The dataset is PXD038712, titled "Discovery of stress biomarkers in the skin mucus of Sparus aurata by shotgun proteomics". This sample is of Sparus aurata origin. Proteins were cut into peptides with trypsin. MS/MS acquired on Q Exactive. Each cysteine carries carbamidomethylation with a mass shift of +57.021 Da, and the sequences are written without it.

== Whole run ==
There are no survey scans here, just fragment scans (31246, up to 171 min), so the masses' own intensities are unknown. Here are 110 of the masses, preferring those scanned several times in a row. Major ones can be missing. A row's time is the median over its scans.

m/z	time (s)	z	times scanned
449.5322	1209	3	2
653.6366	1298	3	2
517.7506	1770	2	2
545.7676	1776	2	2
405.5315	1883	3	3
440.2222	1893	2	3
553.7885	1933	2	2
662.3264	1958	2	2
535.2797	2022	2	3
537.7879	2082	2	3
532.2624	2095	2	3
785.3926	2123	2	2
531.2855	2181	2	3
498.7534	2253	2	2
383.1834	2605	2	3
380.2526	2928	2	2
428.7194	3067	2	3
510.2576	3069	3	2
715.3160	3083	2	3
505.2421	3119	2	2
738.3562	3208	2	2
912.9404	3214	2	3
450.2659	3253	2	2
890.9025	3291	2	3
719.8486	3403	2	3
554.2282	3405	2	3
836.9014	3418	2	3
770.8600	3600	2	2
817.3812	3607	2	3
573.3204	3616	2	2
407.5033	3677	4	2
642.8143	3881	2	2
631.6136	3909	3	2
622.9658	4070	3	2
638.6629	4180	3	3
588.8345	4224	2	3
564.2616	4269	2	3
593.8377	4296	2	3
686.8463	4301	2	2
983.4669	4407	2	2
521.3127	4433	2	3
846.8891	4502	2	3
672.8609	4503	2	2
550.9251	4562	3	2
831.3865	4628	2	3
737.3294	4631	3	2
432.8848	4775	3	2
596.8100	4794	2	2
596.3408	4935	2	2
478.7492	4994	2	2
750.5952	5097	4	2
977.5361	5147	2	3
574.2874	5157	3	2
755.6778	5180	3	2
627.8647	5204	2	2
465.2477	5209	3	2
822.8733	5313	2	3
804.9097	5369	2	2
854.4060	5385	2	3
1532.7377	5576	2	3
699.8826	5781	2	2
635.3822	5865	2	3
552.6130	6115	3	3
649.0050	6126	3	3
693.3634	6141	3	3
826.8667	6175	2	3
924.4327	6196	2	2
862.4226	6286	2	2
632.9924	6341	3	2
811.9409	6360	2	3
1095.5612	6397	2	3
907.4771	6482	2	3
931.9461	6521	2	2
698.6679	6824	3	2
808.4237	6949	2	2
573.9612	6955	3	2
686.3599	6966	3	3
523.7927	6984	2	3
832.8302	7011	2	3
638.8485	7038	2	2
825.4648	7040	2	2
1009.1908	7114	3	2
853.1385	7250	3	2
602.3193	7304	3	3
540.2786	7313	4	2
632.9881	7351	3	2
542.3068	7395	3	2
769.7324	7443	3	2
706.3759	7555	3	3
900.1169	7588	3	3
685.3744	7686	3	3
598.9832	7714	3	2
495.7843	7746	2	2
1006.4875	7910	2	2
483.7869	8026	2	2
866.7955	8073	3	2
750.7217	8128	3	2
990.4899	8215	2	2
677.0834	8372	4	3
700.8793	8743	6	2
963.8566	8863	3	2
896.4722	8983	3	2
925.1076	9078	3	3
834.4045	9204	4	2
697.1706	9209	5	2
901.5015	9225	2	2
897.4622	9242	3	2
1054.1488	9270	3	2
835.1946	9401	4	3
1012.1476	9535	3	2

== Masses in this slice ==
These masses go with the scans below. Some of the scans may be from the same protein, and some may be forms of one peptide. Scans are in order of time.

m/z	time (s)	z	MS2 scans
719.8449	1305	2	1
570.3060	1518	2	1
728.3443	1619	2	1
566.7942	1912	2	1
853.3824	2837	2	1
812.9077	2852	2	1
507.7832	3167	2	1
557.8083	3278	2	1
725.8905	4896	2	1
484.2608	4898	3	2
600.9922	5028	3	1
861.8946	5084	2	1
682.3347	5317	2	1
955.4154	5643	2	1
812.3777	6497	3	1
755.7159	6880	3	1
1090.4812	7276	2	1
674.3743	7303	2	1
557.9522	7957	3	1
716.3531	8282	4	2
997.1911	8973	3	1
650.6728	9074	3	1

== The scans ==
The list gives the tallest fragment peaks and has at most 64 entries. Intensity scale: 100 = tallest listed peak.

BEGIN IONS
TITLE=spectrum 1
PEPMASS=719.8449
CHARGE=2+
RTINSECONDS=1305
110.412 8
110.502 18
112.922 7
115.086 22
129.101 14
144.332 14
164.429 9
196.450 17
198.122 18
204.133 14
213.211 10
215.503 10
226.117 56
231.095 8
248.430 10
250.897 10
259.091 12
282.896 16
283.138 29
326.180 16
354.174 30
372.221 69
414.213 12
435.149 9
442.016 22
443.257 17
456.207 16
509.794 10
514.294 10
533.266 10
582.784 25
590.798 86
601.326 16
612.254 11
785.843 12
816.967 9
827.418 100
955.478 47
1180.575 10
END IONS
Putative IDs:
#1 EEPQGAPESAAPAGK	0.99
Protein: RNA helicase (DDX39A, A0A671YEA2)
What each peak is: 204.13 (y2), 372.22 (y4), 443.26 (y5), 514.29 (y6), 601.33 (y7), 827.42 (y9), 414.21 (y9++), 955.48 (y11), 590.80 (y13++), 259.09 (b2), 612.25 (b6), 129.10 (y1-H2O), 533.27 (y12-H2O++), 231.10 (a2), 198.12 (internal PQ-CO), 226.12 (internal PQ), 283.14 (internal PQG), 354.17 (internal PQGA), 456.21 (internal PESAA)

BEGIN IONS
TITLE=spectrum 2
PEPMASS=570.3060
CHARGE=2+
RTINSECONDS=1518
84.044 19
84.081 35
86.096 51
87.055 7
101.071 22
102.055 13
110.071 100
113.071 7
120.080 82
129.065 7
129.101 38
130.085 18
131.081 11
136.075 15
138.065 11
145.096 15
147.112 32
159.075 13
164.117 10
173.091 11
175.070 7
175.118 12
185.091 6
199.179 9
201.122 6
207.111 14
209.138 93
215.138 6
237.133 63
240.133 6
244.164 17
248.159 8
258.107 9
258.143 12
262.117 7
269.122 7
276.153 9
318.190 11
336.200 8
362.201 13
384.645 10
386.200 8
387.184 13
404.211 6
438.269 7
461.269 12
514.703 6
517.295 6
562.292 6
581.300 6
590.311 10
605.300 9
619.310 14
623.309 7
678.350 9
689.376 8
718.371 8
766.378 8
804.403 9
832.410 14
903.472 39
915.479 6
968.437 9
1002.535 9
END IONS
Putative IDs:
#1 HVVDATLQEK	0.99
Protein: Exosome component 7 (EXOSC7, A0A671XDA2)
What each peak is: 147.11 (y1), 276.15 (y2), 404.21 (y3), 517.30 (y4), 689.38 (y6), 804.40 (y7), 903.47 (y8), 1002.54 (y9), 237.13 (b2), 336.20 (b3), 623.31 (b6), 129.10 (y1-H2O), 130.09 (y1-NH3), 258.14 (y2-H2O), 386.20 (y3-H2O), 387.18 (y3-NH3), 318.19 (b3-H2O), 605.30 (b6-H2O), 209.14 (a2), 145.10 (internal AT-CO), 173.09 (internal AT), 215.14 (internal TL), 258.11 (internal QE), 84.04 (imm E-H2O), 84.08 (imm K-NH3), 86.10 (imm L/I), 101.07 (imm Q), 102.06 (imm E), 110.07 (imm H)

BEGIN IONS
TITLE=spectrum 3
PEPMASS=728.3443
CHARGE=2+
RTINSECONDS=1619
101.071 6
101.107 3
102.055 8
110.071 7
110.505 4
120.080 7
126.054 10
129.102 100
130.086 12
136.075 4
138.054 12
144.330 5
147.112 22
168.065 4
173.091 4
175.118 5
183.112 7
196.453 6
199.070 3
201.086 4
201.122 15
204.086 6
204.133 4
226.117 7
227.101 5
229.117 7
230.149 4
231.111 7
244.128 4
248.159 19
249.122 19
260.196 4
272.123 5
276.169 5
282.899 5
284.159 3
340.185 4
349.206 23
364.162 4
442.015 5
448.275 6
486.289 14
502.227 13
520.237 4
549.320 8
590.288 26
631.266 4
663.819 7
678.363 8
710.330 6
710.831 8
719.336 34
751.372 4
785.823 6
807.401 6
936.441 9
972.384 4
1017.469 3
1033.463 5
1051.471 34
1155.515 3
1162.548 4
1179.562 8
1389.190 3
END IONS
Putative IDs:
#1 EFKDEEETVTTK	0.99
Protein: Clathrin interactor 1a (clint1a, A0A671Z374)
What each peak is: 147.11 (y1), 248.16 (y2), 349.21 (y3), 448.28 (y4), 549.32 (y5), 678.36 (y6), 807.40 (y7), 936.44 (y8), 1051.47 (y9), 1179.56 (y10), 590.29 (y10++), 663.82 (y11++), 520.24 (b4), 129.10 (y1-H2O), 130.09 (y1-NH3), 230.15 (y2-H2O), 1033.46 (y9-H2O), 1162.55 (y10-NH3), 502.23 (b4-H2O), 631.27 (b5-H2O), 102.06 (a1), 249.12 (a2), 719.34 (prec-H2O++), 183.11 (internal TV-H2O), 201.12 (internal TV), 244.13 (internal KD), 276.17 (internal FK), 101.11 (imm K), 120.08 (imm F)

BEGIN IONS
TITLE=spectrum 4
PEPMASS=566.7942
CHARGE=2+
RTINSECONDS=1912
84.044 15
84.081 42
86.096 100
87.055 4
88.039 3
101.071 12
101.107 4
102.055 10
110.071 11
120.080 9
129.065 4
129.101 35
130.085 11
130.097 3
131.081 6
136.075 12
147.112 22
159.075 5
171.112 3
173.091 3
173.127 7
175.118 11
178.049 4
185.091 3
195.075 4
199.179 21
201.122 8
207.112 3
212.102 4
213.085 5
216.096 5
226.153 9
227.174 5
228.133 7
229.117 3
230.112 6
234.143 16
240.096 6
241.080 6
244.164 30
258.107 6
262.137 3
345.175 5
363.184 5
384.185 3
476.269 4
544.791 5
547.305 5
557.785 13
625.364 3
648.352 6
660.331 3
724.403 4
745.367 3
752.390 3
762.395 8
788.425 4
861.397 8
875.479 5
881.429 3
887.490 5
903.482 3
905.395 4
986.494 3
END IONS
Putative IDs:
#1 QEINTALESK	0.99
Protein: Rho-associated protein kinase (ROCK1, A0A671XTD3)
What each peak is: 147.11 (y1), 234.14 (y2), 363.18 (y3), 476.27 (y4), 547.31 (y5), 648.35 (y6), 762.40 (y7), 875.48 (y8), 258.11 (b2), 129.10 (y1-H2O), 130.09 (y1-NH3), 345.18 (y3-H2O), 745.37 (y7-NH3), 240.10 (b2-H2O), 241.08 (b2-NH3), 752.39 (b7-H2O), 881.43 (b8-H2O), 101.07 (a1), 230.11 (a2), 557.79 (prec-H2O++), 173.09 (internal TA), 216.10 (internal NT), 228.13 (internal IN), 84.04 (imm E-H2O), 84.08 (imm K-NH3), 86.10 (imm L/I), 87.06 (imm N), 101.11 (imm K), 102.06 (imm E)

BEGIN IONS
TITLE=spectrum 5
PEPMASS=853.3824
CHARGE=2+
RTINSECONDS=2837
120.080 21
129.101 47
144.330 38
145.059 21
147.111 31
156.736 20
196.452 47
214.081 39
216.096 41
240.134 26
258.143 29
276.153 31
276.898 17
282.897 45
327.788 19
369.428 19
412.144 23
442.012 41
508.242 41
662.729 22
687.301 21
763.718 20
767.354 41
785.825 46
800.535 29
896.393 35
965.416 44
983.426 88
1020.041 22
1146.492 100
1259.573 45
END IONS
Putative IDs:
#1 GSSSQLYSESATTMEK	0.99
Protein: HEAT repeat-containing protein 5B (HEATR5B, A0A671VDE9)
What each peak is: 147.11 (y1), 276.15 (y2), 508.24 (y4), 767.35 (y7), 896.39 (y8), 983.43 (y9), 1146.49 (y10), 1259.57 (y11), 145.06 (b2), 129.10 (y1-H2O), 258.14 (y2-H2O), 965.42 (y9-H2O), 214.08 (b3-H2O), 216.10 (internal SQ)

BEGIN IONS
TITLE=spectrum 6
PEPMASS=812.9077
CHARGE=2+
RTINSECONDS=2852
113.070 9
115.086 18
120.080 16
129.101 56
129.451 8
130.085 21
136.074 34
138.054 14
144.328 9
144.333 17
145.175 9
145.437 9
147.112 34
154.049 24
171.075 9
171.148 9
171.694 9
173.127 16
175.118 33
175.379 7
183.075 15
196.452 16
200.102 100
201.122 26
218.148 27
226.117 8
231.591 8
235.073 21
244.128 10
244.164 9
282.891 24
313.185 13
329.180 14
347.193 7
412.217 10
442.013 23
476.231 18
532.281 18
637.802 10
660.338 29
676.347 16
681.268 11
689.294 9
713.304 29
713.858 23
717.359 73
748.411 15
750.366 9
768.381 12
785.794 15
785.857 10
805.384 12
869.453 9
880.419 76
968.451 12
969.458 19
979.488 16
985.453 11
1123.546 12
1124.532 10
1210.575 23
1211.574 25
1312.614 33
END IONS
Putative IDs:
#1 AQLTDKYESIEEAK	0.99
Protein: Rho-associated protein kinase (ROCK1, A0A671XTD3)
What each peak is: 147.11 (y1), 218.15 (y2), 347.19 (y3), 476.23 (y4), 676.35 (y6), 805.38 (y7), 968.45 (y8), 1211.57 (y10), 1312.61 (y11), 200.10 (b2), 313.19 (b3), 129.10 (y1-H2O), 130.09 (y1-NH3), 201.12 (y2-NH3), 329.18 (y3-H2O), 768.38 (y13-H2O++), 183.08 (b2-NH3), 136.07 (imm Y)

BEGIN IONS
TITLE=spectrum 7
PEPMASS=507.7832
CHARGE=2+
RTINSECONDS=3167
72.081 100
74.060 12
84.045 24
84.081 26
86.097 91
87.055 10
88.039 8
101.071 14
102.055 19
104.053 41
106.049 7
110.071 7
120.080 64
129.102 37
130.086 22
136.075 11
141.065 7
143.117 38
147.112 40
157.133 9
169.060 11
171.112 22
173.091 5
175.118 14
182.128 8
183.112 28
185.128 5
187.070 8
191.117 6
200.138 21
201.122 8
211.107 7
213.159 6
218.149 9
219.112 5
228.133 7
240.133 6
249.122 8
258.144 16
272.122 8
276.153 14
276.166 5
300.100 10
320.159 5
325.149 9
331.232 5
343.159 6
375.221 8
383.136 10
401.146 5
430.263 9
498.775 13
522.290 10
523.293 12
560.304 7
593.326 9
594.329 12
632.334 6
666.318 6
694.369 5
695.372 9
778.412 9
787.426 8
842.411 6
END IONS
Putative IDs:
#1 QVNLNDLAK	0.99
Protein: PrdX deacylase domain-containing protein 1 (LOC115596074, A0A671YJI3)
What each peak is: 147.11 (y1), 218.15 (y2), 331.23 (y3), 560.30 (y5), 787.43 (y7), 228.13 (b2), 129.10 (y1-H2O), 130.09 (y1-NH3), 201.12 (y2-NH3), 211.11 (b2-NH3), 325.15 (b3-NH3), 666.32 (b6-H2O), 101.07 (a1), 200.14 (a2), 498.78 (prec-H2O++), 343.16 (internal LND), 72.08 (imm V), 84.05 (imm Q-NH3), 84.08 (imm K-NH3), 86.10 (imm L/I), 87.06 (imm N), 88.04 (imm D)

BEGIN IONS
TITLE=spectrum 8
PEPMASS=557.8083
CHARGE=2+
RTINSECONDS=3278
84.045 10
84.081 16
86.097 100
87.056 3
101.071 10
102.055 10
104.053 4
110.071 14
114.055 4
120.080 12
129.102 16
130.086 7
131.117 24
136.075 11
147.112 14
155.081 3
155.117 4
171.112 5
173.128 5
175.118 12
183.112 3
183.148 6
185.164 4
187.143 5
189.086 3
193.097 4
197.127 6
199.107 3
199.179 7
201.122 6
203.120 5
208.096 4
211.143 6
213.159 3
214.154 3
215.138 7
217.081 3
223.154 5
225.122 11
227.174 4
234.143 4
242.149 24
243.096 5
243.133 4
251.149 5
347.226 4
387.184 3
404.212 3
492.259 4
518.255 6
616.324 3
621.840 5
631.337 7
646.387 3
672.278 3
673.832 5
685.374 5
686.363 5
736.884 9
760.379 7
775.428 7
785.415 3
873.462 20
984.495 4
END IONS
Putative IDs:
#1 LQLELNQEK	0.99
Protein: Rho-associated protein kinase (ROCK1, A0A671XTD3)
What each peak is: 147.11 (y1), 404.21 (y3), 518.26 (y4), 631.34 (y5), 760.38 (y6), 873.46 (y7), 242.15 (b2), 129.10 (y1-H2O), 130.09 (y1-NH3), 387.18 (y3-NH3), 984.50 (y8-NH3), 492.26 (y8-H2O++), 225.12 (b2-NH3), 214.15 (a2), 215.14 (internal LE-CO), 243.13 (internal LE), 84.05 (imm E-H2O), 84.08 (imm K-NH3), 86.10 (imm L/I), 87.06 (imm N), 101.07 (imm Q), 102.06 (imm E)

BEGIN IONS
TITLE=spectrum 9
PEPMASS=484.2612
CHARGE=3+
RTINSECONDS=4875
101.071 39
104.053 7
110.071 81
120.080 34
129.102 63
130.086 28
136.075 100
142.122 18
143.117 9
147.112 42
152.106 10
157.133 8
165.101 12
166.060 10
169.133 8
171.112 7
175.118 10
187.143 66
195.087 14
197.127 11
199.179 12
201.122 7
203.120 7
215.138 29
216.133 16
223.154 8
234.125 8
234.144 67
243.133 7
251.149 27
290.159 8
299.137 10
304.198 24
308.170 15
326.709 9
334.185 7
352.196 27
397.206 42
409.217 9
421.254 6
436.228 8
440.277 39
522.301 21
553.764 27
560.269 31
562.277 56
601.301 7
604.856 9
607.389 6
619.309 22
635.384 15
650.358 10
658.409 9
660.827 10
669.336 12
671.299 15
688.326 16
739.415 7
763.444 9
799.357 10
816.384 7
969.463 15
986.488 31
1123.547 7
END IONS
Putative IDs:
#1 LTLHGLQQYYSK	0.99
Protein: RNA helicase (DDX39A, A0A671YEA2)
What each peak is: 147.11 (y1), 234.14 (y2), 397.21 (y3), 560.27 (y4), 688.33 (y5), 816.38 (y6), 986.49 (y8), 1123.55 (y9), 562.28 (y9++), 669.34 (y11++), 215.14 (b2), 522.30 (b5), 635.38 (b6), 763.44 (b7), 129.10 (y1-H2O), 130.09 (y1-NH3), 216.13 (y2-H2O), 671.30 (y5-NH3), 799.36 (y6-NH3), 969.46 (y8-NH3), 553.76 (y9-NH3++), 660.83 (y11-NH3++), 197.13 (b2-H2O), 187.14 (a2), 607.39 (a6), 143.12 (internal GL-CO), 171.11 (internal GL), 195.09 (internal HG), 223.15 (internal LH-CO), 251.15 (internal LH), 308.17 (internal LHG), 334.19 (internal TLH-H2O), 352.20 (internal TLH), 409.22 (internal TLHG), 421.25 (internal LHGL), 436.23 (internal HGLQ), 101.07 (imm Q), 110.07 (imm H), 136.08 (imm Y)

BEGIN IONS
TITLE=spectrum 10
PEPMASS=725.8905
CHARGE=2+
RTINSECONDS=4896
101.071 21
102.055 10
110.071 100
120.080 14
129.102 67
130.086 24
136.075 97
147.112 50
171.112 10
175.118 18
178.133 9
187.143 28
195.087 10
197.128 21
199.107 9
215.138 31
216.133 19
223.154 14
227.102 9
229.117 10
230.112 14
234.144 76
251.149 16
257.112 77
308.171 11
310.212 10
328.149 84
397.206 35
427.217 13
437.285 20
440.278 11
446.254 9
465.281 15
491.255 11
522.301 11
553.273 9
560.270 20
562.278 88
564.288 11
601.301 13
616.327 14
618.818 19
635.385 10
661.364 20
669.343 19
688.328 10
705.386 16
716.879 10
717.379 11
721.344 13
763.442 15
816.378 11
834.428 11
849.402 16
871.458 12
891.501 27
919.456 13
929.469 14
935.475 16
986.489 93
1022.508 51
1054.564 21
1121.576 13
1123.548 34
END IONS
The same neutral mass as scan 9, at another charge and at about the same time. Recurring here: scan 9's y3, y4, y5, y6, y8, y9, y9++ and y11++.
Putative IDs:
#1 LTLHGLQQYYSK	0.99
Protein: RNA helicase (DDX39A, A0A671YEA2)
What each peak is: 147.11 (y1), 234.14 (y2), 397.21 (y3), 560.27 (y4), 688.33 (y5), 816.38 (y6), 929.47 (y7), 986.49 (y8), 1123.55 (y9), 562.28 (y9++), 618.82 (y10++), 669.34 (y11++), 215.14 (b2), 465.28 (b4), 522.30 (b5), 635.39 (b6), 763.44 (b7), 891.50 (b8), 446.25 (b8++), 1054.56 (b9), 129.10 (y1-H2O), 130.09 (y1-NH3), 216.13 (y2-H2O), 553.27 (y9-H2O++), 197.13 (b2-H2O), 310.21 (b3-H2O), 187.14 (a2), 437.29 (a4), 716.88 (prec-H2O++), 717.38 (prec-NH3++), 171.11 (internal GL), 195.09 (internal HG), 223.15 (internal LH-CO), 251.15 (internal LH), 308.17 (internal LHG), 101.07 (imm Q), 110.07 (imm H), 136.08 (imm Y)

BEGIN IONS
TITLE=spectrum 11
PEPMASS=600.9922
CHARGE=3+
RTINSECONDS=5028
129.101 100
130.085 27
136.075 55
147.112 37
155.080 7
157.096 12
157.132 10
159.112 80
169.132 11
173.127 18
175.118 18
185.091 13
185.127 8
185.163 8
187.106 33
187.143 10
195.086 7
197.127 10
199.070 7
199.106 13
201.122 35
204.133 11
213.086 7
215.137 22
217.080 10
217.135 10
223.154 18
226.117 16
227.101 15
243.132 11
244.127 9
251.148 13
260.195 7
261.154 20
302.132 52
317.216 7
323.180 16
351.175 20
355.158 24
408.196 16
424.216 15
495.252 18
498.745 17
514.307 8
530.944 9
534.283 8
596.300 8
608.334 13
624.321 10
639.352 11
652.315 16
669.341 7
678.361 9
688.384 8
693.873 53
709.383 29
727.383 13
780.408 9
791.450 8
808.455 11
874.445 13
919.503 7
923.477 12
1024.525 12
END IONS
Putative IDs:
#1 SVDIPEQIQLHSHLGK	0.99
Protein: 2-oxoadipate dehydrogenase complex component E1 (DHTKD1, A0A671UUT2)
What each peak is: 147.11 (y1), 204.13 (y2), 317.22 (y3), 159.11 (y3++), 678.36 (y6), 791.45 (y7), 919.50 (y8), 693.87 (y12++), 187.11 (b2), 302.13 (b3), 129.10 (y1-H2O), 130.09 (y1-NH3), 355.16 (internal PEQ), 596.30 (internal PEQIQ)
Likely also present: GGVHGPFKTDVTLAYNK, 3+, precursor 601.98. Ions: 261.15 (y2), 351.18 (b4), 408.20 (b5), 424.22 (y3), 495.25 (y4), 608.33 (y5), 652.32 (b7), 709.38 (y6), 780.41 (b8), 808.46 (y7), 923.48 (y8), 1024.53 (y9)

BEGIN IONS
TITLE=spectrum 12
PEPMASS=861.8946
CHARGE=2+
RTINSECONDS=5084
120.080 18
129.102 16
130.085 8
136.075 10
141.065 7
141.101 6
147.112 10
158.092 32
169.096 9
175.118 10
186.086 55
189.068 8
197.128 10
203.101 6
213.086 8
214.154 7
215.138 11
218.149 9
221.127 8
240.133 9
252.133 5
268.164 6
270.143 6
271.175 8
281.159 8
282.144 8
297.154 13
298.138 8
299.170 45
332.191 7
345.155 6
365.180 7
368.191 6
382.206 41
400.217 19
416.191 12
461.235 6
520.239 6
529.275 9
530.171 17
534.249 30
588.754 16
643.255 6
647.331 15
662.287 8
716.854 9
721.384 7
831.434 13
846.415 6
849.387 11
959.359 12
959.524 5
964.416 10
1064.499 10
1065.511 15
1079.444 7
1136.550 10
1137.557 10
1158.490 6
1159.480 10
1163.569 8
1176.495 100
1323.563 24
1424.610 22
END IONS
Putative IDs:
#1 NALTFPDDSDISNDAK	0.99
Protein: Rho-associated protein kinase (ROCK1, A0A671XTD3)
What each peak is: 147.11 (y1), 218.15 (y2), 534.25 (y5), 647.33 (y6), 849.39 (y8), 964.42 (y9), 1079.44 (y10), 1176.50 (y11), 588.75 (y11++), 1323.56 (y12), 662.29 (y12++), 1424.61 (y13), 186.09 (b2), 299.17 (b3), 400.22 (b4), 129.10 (y1-H2O), 130.09 (y1-NH3), 416.19 (y8-H2O++), 1158.49 (y11-H2O), 281.16 (b3-H2O), 282.14 (b3-NH3), 382.21 (b4-H2O), 529.28 (b5-H2O), 158.09 (a2), 271.18 (a3), 197.13 (internal LT-H2O), 213.09 (internal PD), 215.14 (internal LT), 530.17 (internal PDDSD), 643.26 (internal PDDSDI), 120.08 (imm F)

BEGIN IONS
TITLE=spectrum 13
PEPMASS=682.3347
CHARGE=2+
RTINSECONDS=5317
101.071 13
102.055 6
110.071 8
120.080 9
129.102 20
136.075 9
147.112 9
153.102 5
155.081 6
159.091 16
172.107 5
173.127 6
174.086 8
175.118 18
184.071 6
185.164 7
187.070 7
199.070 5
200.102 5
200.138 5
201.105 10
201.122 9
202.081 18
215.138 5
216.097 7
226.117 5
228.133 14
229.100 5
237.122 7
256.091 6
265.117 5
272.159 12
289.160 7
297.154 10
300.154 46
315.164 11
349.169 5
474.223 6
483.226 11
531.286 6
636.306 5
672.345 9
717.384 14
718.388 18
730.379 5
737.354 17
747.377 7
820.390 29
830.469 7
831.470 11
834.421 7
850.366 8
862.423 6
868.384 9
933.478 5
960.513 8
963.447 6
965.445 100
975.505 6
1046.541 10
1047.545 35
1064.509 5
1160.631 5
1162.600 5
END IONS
Putative IDs:
#1 ADIVPMTAENFR	0.99
Protein: Peptidyl-prolyl cis-trans isomerase E (PPIE, A0A671WE47)
What each peak is: 175.12 (y1), 636.31 (y5), 737.35 (y6), 965.45 (y8), 483.23 (y8++), 1064.51 (y9), 187.07 (b2), 300.15 (b3), 474.22 (y8-H2O++), 272.16 (a3), 102.06 (imm E), 120.08 (imm F)
Likely also present: NSISEISVLEGGR, 2+, precursor 680.86. Ions: 202.08 (b2), 289.16 (y3), 315.16 (b3), 531.29 (y5), 717.38 (y7), 830.47 (y8), 1046.54 (y10)

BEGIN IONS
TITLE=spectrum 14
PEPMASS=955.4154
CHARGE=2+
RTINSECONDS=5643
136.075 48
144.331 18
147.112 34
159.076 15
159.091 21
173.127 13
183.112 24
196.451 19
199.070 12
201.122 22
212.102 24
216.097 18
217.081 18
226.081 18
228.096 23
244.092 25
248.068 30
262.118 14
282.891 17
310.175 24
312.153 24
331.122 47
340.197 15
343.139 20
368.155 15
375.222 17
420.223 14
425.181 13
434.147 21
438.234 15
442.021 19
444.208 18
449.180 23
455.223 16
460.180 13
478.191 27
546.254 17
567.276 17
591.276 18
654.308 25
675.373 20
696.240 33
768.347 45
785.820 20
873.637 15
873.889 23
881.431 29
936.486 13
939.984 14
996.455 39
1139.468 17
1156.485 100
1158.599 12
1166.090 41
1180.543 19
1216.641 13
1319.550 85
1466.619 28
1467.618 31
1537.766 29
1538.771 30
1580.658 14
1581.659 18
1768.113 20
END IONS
Putative IDs:
#1 ISENFYCDLNSEQYK	0.99
Protein: Dedicator of cytokinesis 8 (DOCK8, A0A671TUV6)
What each peak is: 147.11 (y1), 310.18 (y2), 438.23 (y3), 567.28 (y4), 654.31 (y5), 768.35 (y6), 881.43 (y7), 996.46 (y8), 1156.49 (y9), 1319.55 (y10), 1466.62 (y11), 1580.66 (y12), 201.12 (b2), 444.21 (b4), 591.28 (b5), 420.22 (y3-H2O), 1139.47 (y9-NH3), 183.11 (b2-H2O), 312.15 (b3-H2O), 173.13 (a2), 199.07 (internal SE-H2O), 216.10 (internal EN-CO), 217.08 (internal SE), 226.08 (internal EN-H2O), 244.09 (internal EN), 262.12 (internal NF), 331.12 (internal SEN), 425.18 (internal NFY), 478.19 (internal SENF), 136.08 (imm Y), 1467.62 (y11 iso1), 1581.66 (y12 iso1)

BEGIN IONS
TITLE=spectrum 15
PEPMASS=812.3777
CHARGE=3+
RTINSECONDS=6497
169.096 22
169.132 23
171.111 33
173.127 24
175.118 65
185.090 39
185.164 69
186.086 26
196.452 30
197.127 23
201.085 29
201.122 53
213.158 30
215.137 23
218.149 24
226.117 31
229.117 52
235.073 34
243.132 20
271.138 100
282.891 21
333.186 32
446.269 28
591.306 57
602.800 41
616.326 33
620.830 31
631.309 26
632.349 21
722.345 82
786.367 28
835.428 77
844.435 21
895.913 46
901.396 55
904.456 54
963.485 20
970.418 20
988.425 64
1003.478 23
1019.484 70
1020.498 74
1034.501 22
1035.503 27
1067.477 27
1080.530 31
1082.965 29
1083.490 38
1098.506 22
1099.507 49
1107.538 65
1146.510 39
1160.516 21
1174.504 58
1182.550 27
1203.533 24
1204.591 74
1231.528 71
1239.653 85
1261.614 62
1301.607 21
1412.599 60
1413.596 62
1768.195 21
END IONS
Putative IDs:
#1 VREATNDDSWGPSGQLMSEISR	0.99
Protein: Clathrin interactor 1a (clint1a, A0A671Z374)
What each peak is: 175.12 (y1), 591.31 (y5), 722.35 (y6), 835.43 (y7), 963.49 (y8), 1020.50 (y9), 1107.54 (y10), 1204.59 (y11), 602.80 (y11++), 1261.61 (y12), 631.31 (y12++), 786.37 (b7), 901.40 (b8), 988.43 (b9), 1174.50 (b10), 1231.53 (b11), 1003.48 (y9-NH3), 970.42 (b9-H2O), 1146.51 (a10), 1203.53 (a11)

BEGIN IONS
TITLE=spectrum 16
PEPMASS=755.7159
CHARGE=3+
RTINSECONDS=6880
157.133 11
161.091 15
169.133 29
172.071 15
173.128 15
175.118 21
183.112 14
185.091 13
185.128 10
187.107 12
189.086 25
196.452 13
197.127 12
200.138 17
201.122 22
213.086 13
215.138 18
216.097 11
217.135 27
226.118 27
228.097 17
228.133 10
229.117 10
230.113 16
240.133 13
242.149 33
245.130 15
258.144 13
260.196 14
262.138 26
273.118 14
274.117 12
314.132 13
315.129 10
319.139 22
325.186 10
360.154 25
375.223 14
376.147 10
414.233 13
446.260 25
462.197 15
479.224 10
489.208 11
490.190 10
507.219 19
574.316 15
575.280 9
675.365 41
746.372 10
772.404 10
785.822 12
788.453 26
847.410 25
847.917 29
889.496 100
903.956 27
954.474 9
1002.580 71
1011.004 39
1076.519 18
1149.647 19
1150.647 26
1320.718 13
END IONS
Putative IDs:
#1 IMDVISTAAIDRDVTDSDSLK	0.90
Protein: Dedicator of cytokinesis 8 (DOCK8, A0A671TUV6)
What each peak is: 260.20 (y2), 847.41 (y16++), 903.96 (y17++), 1011.00 (y19++), 1076.52 (y20++), 245.13 (b2), 360.15 (b3), 217.14 (a2), 847.92 (y16++ iso1)

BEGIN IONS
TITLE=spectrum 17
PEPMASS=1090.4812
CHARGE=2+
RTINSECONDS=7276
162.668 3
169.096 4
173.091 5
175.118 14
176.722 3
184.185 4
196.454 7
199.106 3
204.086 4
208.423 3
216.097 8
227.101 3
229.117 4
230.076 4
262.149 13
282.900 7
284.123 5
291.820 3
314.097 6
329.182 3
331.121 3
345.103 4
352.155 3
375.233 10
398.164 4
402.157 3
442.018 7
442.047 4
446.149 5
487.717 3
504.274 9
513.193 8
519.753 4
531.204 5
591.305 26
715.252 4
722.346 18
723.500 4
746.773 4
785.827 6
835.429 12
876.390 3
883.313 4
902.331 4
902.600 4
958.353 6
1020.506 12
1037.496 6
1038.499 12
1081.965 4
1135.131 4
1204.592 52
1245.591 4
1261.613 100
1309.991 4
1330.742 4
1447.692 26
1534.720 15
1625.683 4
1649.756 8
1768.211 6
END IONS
Against scan 15, this peptide measures about 255.16 Da lighter. Recurring here: that scan's y1, y5, y6, y7, y9, y11 and y12. Shifted by that mass: scan 15's b7 to 531.20 (b5 here).
Putative IDs:
#1 EATNDDSWGPSGQLMSEISR	0.99
Protein: Clathrin interactor 1a (clint1a, A0A671Z374)
What each peak is: 175.12 (y1), 262.15 (y2), 375.23 (y3), 504.27 (y4), 591.31 (y5), 722.35 (y6), 835.43 (y7), 1020.51 (y9), 1204.59 (y11), 1261.61 (y12), 1447.69 (y13), 1534.72 (y14), 1649.76 (y15), 531.20 (b5), 284.12 (b3-H2O), 398.16 (b4-H2O), 513.19 (b5-H2O), 715.25 (b7-H2O), 958.35 (b9-H2O), 173.09 (a2), 1081.97 (prec-NH3++), 216.10 (internal TN), 230.08 (internal ND), 331.12 (internal TND), 345.10 (internal NDD), 402.16 (internal ATND), 446.15 (internal TNDD)

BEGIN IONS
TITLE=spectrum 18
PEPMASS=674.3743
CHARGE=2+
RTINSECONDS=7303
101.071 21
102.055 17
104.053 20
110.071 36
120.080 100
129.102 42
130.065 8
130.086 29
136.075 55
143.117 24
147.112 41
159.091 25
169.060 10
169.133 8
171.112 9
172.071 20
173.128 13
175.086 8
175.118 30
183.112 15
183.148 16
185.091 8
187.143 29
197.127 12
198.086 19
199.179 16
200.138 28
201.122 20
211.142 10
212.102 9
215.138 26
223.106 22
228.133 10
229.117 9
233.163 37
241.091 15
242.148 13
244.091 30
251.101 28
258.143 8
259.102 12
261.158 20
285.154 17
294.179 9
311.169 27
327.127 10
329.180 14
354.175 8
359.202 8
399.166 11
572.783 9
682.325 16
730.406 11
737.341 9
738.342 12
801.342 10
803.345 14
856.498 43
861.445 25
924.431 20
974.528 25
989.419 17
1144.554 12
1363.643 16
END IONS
Putative IDs:
#1 SYIQPWLVVSR	0.90
Protein: Dedicator of cytokinesis 8 (DOCK8, A0A671TUV6)
What each peak is: 175.12 (y1), 856.50 (y7), 251.10 (b2), 223.11 (a2), 101.07 (imm Q), 136.08 (imm Y), 159.09 (imm W)

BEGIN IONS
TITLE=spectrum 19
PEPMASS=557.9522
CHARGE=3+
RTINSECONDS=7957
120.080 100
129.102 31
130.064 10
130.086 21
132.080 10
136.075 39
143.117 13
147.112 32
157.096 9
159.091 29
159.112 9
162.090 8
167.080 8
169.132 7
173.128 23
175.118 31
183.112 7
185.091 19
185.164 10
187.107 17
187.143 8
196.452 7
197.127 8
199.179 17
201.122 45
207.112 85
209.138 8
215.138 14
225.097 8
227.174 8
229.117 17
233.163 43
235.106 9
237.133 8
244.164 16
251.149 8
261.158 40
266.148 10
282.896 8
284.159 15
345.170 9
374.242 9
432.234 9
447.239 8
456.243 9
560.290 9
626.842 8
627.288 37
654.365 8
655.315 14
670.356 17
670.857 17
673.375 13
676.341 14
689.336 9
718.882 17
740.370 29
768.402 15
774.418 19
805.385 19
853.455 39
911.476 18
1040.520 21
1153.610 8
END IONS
Putative IDs:
#1 HVVFGDLVEGMDVVR	0.90
Protein: Peptidyl-prolyl cis-trans isomerase E (PPIE, A0A671WE47)
What each peak is: 175.12 (y1), 676.34 (y6), 805.39 (y7), 237.13 (b2), 655.32 (b6), 768.40 (b7), 740.37 (b14-H2O++), 209.14 (a2), 120.08 (imm F)

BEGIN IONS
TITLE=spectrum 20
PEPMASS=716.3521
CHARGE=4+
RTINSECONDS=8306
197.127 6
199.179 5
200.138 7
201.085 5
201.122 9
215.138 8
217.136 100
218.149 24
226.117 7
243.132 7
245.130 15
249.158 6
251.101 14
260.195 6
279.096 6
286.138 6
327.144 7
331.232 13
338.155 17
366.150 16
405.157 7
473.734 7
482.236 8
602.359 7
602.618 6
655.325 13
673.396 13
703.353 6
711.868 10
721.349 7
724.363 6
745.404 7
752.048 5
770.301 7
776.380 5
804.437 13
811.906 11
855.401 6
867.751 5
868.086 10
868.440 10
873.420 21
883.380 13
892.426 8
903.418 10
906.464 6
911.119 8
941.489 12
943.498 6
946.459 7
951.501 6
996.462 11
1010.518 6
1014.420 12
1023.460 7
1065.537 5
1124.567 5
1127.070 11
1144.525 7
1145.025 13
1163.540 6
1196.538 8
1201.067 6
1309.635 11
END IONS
Putative IDs:
#1 MIGGNHPCFIIAEIGQNHQGDIEIAK	0.90
Protein: N-acetylneuraminate-9-phosphate synthase (NANS, A0A671UX62)
What each peak is: 218.15 (y2), 331.23 (y3), 745.40 (y7), 1010.52 (y9), 1124.57 (y10), 1309.64 (y12), 655.33 (y12++), 711.87 (y13++), 776.38 (y14++), 811.91 (y15++), 868.44 (y16++), 1127.07 (y20++), 873.42 (y24+++), 911.12 (y25+++), 245.13 (b2), 1014.42 (b9), 200.14 (y2-H2O), 201.12 (y2-NH3), 703.35 (y13-NH3++), 217.14 (a2), 201.09 (internal AE), 215.14 (internal EI-CO), 243.13 (internal EI), 286.14 (internal GDI), 366.15 (internal GGNH), 405.16 (internal PCF)

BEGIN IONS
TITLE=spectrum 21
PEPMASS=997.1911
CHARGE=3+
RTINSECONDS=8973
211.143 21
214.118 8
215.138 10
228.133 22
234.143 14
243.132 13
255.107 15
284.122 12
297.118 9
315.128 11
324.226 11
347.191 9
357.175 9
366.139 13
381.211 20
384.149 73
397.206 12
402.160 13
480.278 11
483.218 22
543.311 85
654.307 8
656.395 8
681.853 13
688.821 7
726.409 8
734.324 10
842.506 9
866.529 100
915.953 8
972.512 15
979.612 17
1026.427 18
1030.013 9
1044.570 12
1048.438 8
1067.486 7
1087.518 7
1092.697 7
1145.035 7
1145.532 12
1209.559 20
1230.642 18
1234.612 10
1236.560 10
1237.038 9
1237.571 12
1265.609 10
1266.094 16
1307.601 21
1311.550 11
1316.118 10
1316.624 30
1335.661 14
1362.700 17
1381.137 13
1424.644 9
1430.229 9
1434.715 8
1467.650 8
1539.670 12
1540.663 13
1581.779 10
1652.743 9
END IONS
Putative IDs:
#1 LDMSPVHDMPLACLSTELIPLIPVAEK	0.90
Protein: Dedicator of cytokinesis 8 (DOCK8, A0A671TUV6)
What each peak is: 347.19 (y3), 543.31 (y5), 656.40 (y6), 866.53 (y8), 979.61 (y9), 1092.70 (y10), 1026.43 (b9), 1236.56 (b11), 1307.60 (b12), 654.31 (b12++), 734.32 (b13++), 324.23 (internal LIP), 397.21 (internal PVAE), 1237.57 (b11 iso1)

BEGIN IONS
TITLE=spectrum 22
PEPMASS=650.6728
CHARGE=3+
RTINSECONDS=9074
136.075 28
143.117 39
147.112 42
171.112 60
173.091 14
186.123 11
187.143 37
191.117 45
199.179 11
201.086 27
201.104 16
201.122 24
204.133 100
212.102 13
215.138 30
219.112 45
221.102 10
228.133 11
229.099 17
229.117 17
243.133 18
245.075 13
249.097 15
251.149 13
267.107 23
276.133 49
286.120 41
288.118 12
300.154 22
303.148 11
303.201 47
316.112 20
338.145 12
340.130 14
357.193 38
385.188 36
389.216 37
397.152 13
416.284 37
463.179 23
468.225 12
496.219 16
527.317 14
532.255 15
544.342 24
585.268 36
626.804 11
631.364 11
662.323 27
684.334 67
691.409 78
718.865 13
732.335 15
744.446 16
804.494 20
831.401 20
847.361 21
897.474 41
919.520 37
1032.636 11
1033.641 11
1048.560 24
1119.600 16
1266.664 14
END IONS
Putative IDs:
#1 VAEPMGVFAEDIFQLVGK	0.99
Protein: N-acetylneuraminate-9-phosphate synthase (NANS, A0A671UX62)
What each peak is: 147.11 (y1), 204.13 (y2), 303.20 (y3), 416.28 (y4), 544.34 (y5), 691.41 (y6), 804.49 (y7), 919.52 (y8), 1048.56 (y9), 1119.60 (y10), 1266.66 (y11), 171.11 (b2), 300.15 (b3), 585.27 (b6), 684.33 (b7), 831.40 (b8), 186.12 (y2-H2O), 527.32 (y5-NH3), 143.12 (a2), 173.09 (internal AE-CO), 191.12 (internal FA-CO), 201.09 (internal AE), 201.10 (internal PM-CO), 201.12 (internal DI-CO), 219.11 (internal FA), 229.10 (internal PM), 229.12 (internal DI), 245.08 (internal ED), 276.13 (internal FQ), 286.12 (internal PMG), 316.11 (internal AED), 385.19 (internal PMGV), 389.22 (internal IFQ), 463.18 (internal FAED), 532.26 (internal PMGVF)

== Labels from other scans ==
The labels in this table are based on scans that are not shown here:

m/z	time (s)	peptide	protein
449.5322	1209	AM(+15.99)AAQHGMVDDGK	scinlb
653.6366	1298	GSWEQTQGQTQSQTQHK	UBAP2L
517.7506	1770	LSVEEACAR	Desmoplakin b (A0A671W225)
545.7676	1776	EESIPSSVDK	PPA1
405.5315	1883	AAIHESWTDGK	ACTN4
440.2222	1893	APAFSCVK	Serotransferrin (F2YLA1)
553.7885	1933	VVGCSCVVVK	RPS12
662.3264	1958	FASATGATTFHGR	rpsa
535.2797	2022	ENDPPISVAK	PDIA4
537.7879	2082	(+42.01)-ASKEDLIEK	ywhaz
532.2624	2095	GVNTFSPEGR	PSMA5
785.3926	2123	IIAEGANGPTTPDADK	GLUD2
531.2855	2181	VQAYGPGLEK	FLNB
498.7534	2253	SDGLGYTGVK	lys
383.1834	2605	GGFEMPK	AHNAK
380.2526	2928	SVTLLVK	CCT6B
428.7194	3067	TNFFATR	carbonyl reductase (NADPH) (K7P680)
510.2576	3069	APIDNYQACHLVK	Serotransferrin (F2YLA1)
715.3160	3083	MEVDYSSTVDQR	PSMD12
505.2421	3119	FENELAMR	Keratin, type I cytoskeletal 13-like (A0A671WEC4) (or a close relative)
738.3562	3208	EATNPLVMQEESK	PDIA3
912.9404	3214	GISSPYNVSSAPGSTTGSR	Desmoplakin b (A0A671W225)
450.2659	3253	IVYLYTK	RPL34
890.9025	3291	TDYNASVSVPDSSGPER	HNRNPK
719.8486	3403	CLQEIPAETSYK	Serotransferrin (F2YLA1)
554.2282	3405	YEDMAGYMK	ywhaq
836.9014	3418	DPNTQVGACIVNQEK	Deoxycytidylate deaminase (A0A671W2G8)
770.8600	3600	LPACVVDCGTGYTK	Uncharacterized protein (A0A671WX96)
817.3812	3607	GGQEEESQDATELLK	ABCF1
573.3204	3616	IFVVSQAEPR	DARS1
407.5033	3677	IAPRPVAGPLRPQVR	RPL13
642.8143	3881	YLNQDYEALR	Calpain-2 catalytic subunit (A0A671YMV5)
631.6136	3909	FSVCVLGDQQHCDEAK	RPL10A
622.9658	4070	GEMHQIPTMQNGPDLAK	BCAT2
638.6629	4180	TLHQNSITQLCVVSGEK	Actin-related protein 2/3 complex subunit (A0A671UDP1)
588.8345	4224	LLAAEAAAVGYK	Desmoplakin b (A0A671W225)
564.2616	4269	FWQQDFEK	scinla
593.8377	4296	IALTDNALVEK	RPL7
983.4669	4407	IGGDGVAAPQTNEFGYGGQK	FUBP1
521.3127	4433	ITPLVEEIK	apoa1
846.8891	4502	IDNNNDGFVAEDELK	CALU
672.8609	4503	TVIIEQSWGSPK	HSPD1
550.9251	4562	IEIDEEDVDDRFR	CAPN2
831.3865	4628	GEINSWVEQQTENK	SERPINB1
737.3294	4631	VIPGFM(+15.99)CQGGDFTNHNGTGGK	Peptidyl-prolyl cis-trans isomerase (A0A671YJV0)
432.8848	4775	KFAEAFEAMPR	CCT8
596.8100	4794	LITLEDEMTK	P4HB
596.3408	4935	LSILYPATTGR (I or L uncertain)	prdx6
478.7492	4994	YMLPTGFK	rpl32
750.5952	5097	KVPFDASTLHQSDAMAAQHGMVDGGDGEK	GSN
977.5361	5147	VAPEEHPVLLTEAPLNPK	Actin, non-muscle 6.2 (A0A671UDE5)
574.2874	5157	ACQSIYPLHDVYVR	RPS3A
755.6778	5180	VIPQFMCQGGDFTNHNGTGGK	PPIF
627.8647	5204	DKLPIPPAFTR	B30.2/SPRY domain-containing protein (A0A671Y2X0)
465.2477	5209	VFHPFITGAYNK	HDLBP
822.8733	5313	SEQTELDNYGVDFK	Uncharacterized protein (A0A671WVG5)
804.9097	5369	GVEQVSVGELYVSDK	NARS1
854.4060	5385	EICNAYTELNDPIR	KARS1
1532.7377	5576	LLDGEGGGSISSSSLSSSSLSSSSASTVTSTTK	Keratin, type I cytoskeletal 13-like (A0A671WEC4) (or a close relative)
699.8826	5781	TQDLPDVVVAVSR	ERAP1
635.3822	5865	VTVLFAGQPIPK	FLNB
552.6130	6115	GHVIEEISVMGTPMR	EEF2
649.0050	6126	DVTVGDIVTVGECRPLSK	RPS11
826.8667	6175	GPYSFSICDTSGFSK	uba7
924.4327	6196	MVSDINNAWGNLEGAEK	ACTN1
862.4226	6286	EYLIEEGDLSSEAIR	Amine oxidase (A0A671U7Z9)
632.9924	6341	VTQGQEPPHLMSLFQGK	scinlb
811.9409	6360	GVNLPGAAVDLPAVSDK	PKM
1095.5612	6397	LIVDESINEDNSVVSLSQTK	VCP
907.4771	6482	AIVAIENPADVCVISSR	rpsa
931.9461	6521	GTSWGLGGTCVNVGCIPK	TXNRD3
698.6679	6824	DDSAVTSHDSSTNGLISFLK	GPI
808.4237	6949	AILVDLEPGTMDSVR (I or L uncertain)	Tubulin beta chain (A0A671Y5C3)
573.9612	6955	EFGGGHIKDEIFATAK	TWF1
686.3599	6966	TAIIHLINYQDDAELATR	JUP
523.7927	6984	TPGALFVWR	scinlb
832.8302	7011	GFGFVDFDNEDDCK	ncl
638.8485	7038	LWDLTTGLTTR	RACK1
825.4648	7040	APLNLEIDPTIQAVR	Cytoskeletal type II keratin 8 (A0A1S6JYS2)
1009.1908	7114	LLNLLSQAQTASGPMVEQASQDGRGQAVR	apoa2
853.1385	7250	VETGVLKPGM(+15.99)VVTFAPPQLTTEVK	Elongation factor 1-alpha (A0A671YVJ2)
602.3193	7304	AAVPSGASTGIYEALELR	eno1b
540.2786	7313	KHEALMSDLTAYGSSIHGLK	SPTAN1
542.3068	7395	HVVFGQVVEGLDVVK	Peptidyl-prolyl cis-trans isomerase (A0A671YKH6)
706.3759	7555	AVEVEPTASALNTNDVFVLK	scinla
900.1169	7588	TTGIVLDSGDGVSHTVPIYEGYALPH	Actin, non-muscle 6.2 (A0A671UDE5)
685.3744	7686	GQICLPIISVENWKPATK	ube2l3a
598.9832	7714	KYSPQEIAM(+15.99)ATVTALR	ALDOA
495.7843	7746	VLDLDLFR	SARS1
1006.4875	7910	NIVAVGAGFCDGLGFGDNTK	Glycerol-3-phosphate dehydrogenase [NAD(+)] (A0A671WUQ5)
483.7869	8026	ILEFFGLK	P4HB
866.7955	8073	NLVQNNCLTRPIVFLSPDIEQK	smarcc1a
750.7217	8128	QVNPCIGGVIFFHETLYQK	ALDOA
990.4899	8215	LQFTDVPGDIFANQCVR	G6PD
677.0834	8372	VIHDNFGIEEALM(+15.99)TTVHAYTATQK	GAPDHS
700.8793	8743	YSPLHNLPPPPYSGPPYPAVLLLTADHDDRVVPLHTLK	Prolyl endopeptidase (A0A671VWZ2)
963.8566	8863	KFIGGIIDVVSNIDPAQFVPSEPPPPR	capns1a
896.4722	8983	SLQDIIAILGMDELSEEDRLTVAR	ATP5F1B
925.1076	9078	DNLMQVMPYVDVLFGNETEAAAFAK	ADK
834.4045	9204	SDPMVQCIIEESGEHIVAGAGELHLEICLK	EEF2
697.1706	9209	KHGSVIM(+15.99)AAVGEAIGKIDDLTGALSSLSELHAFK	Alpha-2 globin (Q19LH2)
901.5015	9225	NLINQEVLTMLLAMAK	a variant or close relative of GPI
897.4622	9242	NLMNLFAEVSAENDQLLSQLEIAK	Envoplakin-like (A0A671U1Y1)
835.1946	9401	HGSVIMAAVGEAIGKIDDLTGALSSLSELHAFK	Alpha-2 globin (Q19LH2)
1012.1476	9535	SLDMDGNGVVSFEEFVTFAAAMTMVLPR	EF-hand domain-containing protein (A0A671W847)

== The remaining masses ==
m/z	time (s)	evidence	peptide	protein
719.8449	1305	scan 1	EEPQGAPESAAPAGK	DDX39A
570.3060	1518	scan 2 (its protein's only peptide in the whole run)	HVVDATLQEK	EXOSC7 (rests on one peptide)
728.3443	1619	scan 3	EFKDEEETVTTK	clint1a
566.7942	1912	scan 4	QEINTALESK	ROCK1
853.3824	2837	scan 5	GSSSQLYSESATTMEK	HEATR5B
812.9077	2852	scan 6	AQLTDKYESIEEAK	ROCK1
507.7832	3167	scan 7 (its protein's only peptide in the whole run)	QVNLNDLAK	PrdX deacylase domain-containing protein 1 (A0A671YJI3) (rests on one peptide)
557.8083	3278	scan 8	LQLELNQEK	ROCK1
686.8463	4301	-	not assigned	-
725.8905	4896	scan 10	LTLHGLQQYYSK	DDX39A
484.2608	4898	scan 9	LTLHGLQQYYSK	DDX39A
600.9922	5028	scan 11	SVDIPEQIQLHSHLGK	DHTKD1
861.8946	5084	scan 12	NALTFPDDSDISNDAK	ROCK1
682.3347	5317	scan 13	ADIVPMTAENFR	PPIE
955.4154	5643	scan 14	ISENFYCDLNSEQYK	DOCK8
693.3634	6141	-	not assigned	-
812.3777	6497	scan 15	VREATNDDSWGPSGQLMSEISR	clint1a
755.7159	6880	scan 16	IMDVISTAAIDRDVTDSDSLK	DOCK8
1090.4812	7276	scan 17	EATNDDSWGPSGQLMSEISR	clint1a
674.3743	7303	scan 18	SYIQPWLVVSR	DOCK8
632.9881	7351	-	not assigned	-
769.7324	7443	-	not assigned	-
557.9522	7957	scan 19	HVVFGDLVEGMDVVR	PPIE
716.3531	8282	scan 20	MIGGNHPCFIIAEIGQNHQGDIEIAK	NANS
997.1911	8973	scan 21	LDMSPVHDMPLACLSTELIPLIPVAEK	DOCK8
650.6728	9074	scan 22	VAEPMGVFAEDIFQLVGK	NANS
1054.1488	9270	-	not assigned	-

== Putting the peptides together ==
- Scans 1, 9 and 10: 2 peptides of RNA helicase (DDX39A, A0A671YEA2). These scans cover residues 41-55 and 280-291 of its 451 residues.
- Scans 3, 15 and 17: 3 peptides of Clathrin interactor 1a (clint1a, A0A671Z374). These scans cover residues 28-49 and 252-263 of its 618 residues.
- Scans 4, 6, 8 and 12: 4 peptides of Rho-associated protein kinase (ROCK1, A0A671XTD3). These scans cover residues 295-310, 701-714, 814-823 and 1046-1054 of its 1381 residues.
- Scans 13 and 19: 2 peptides of Peptidyl-prolyl cis-trans isomerase E (PPIE, A0A671WE47). These scans cover residues 163-174 and 263-277 of its 302 residues.
- Scans 14, 16, 18 and 21: 4 peptides of Dedicator of cytokinesis 8 (DOCK8, A0A671TUV6). These scans cover residues 96-106, 263-277, 372-392 and 470-496 of its 2040 residues.
- Scans 20 and 22: 2 peptides of N-acetylneuraminate-9-phosphate synthase (NANS, A0A671UX62). These scans cover residues 12-37 and 316-333 of its 359 residues.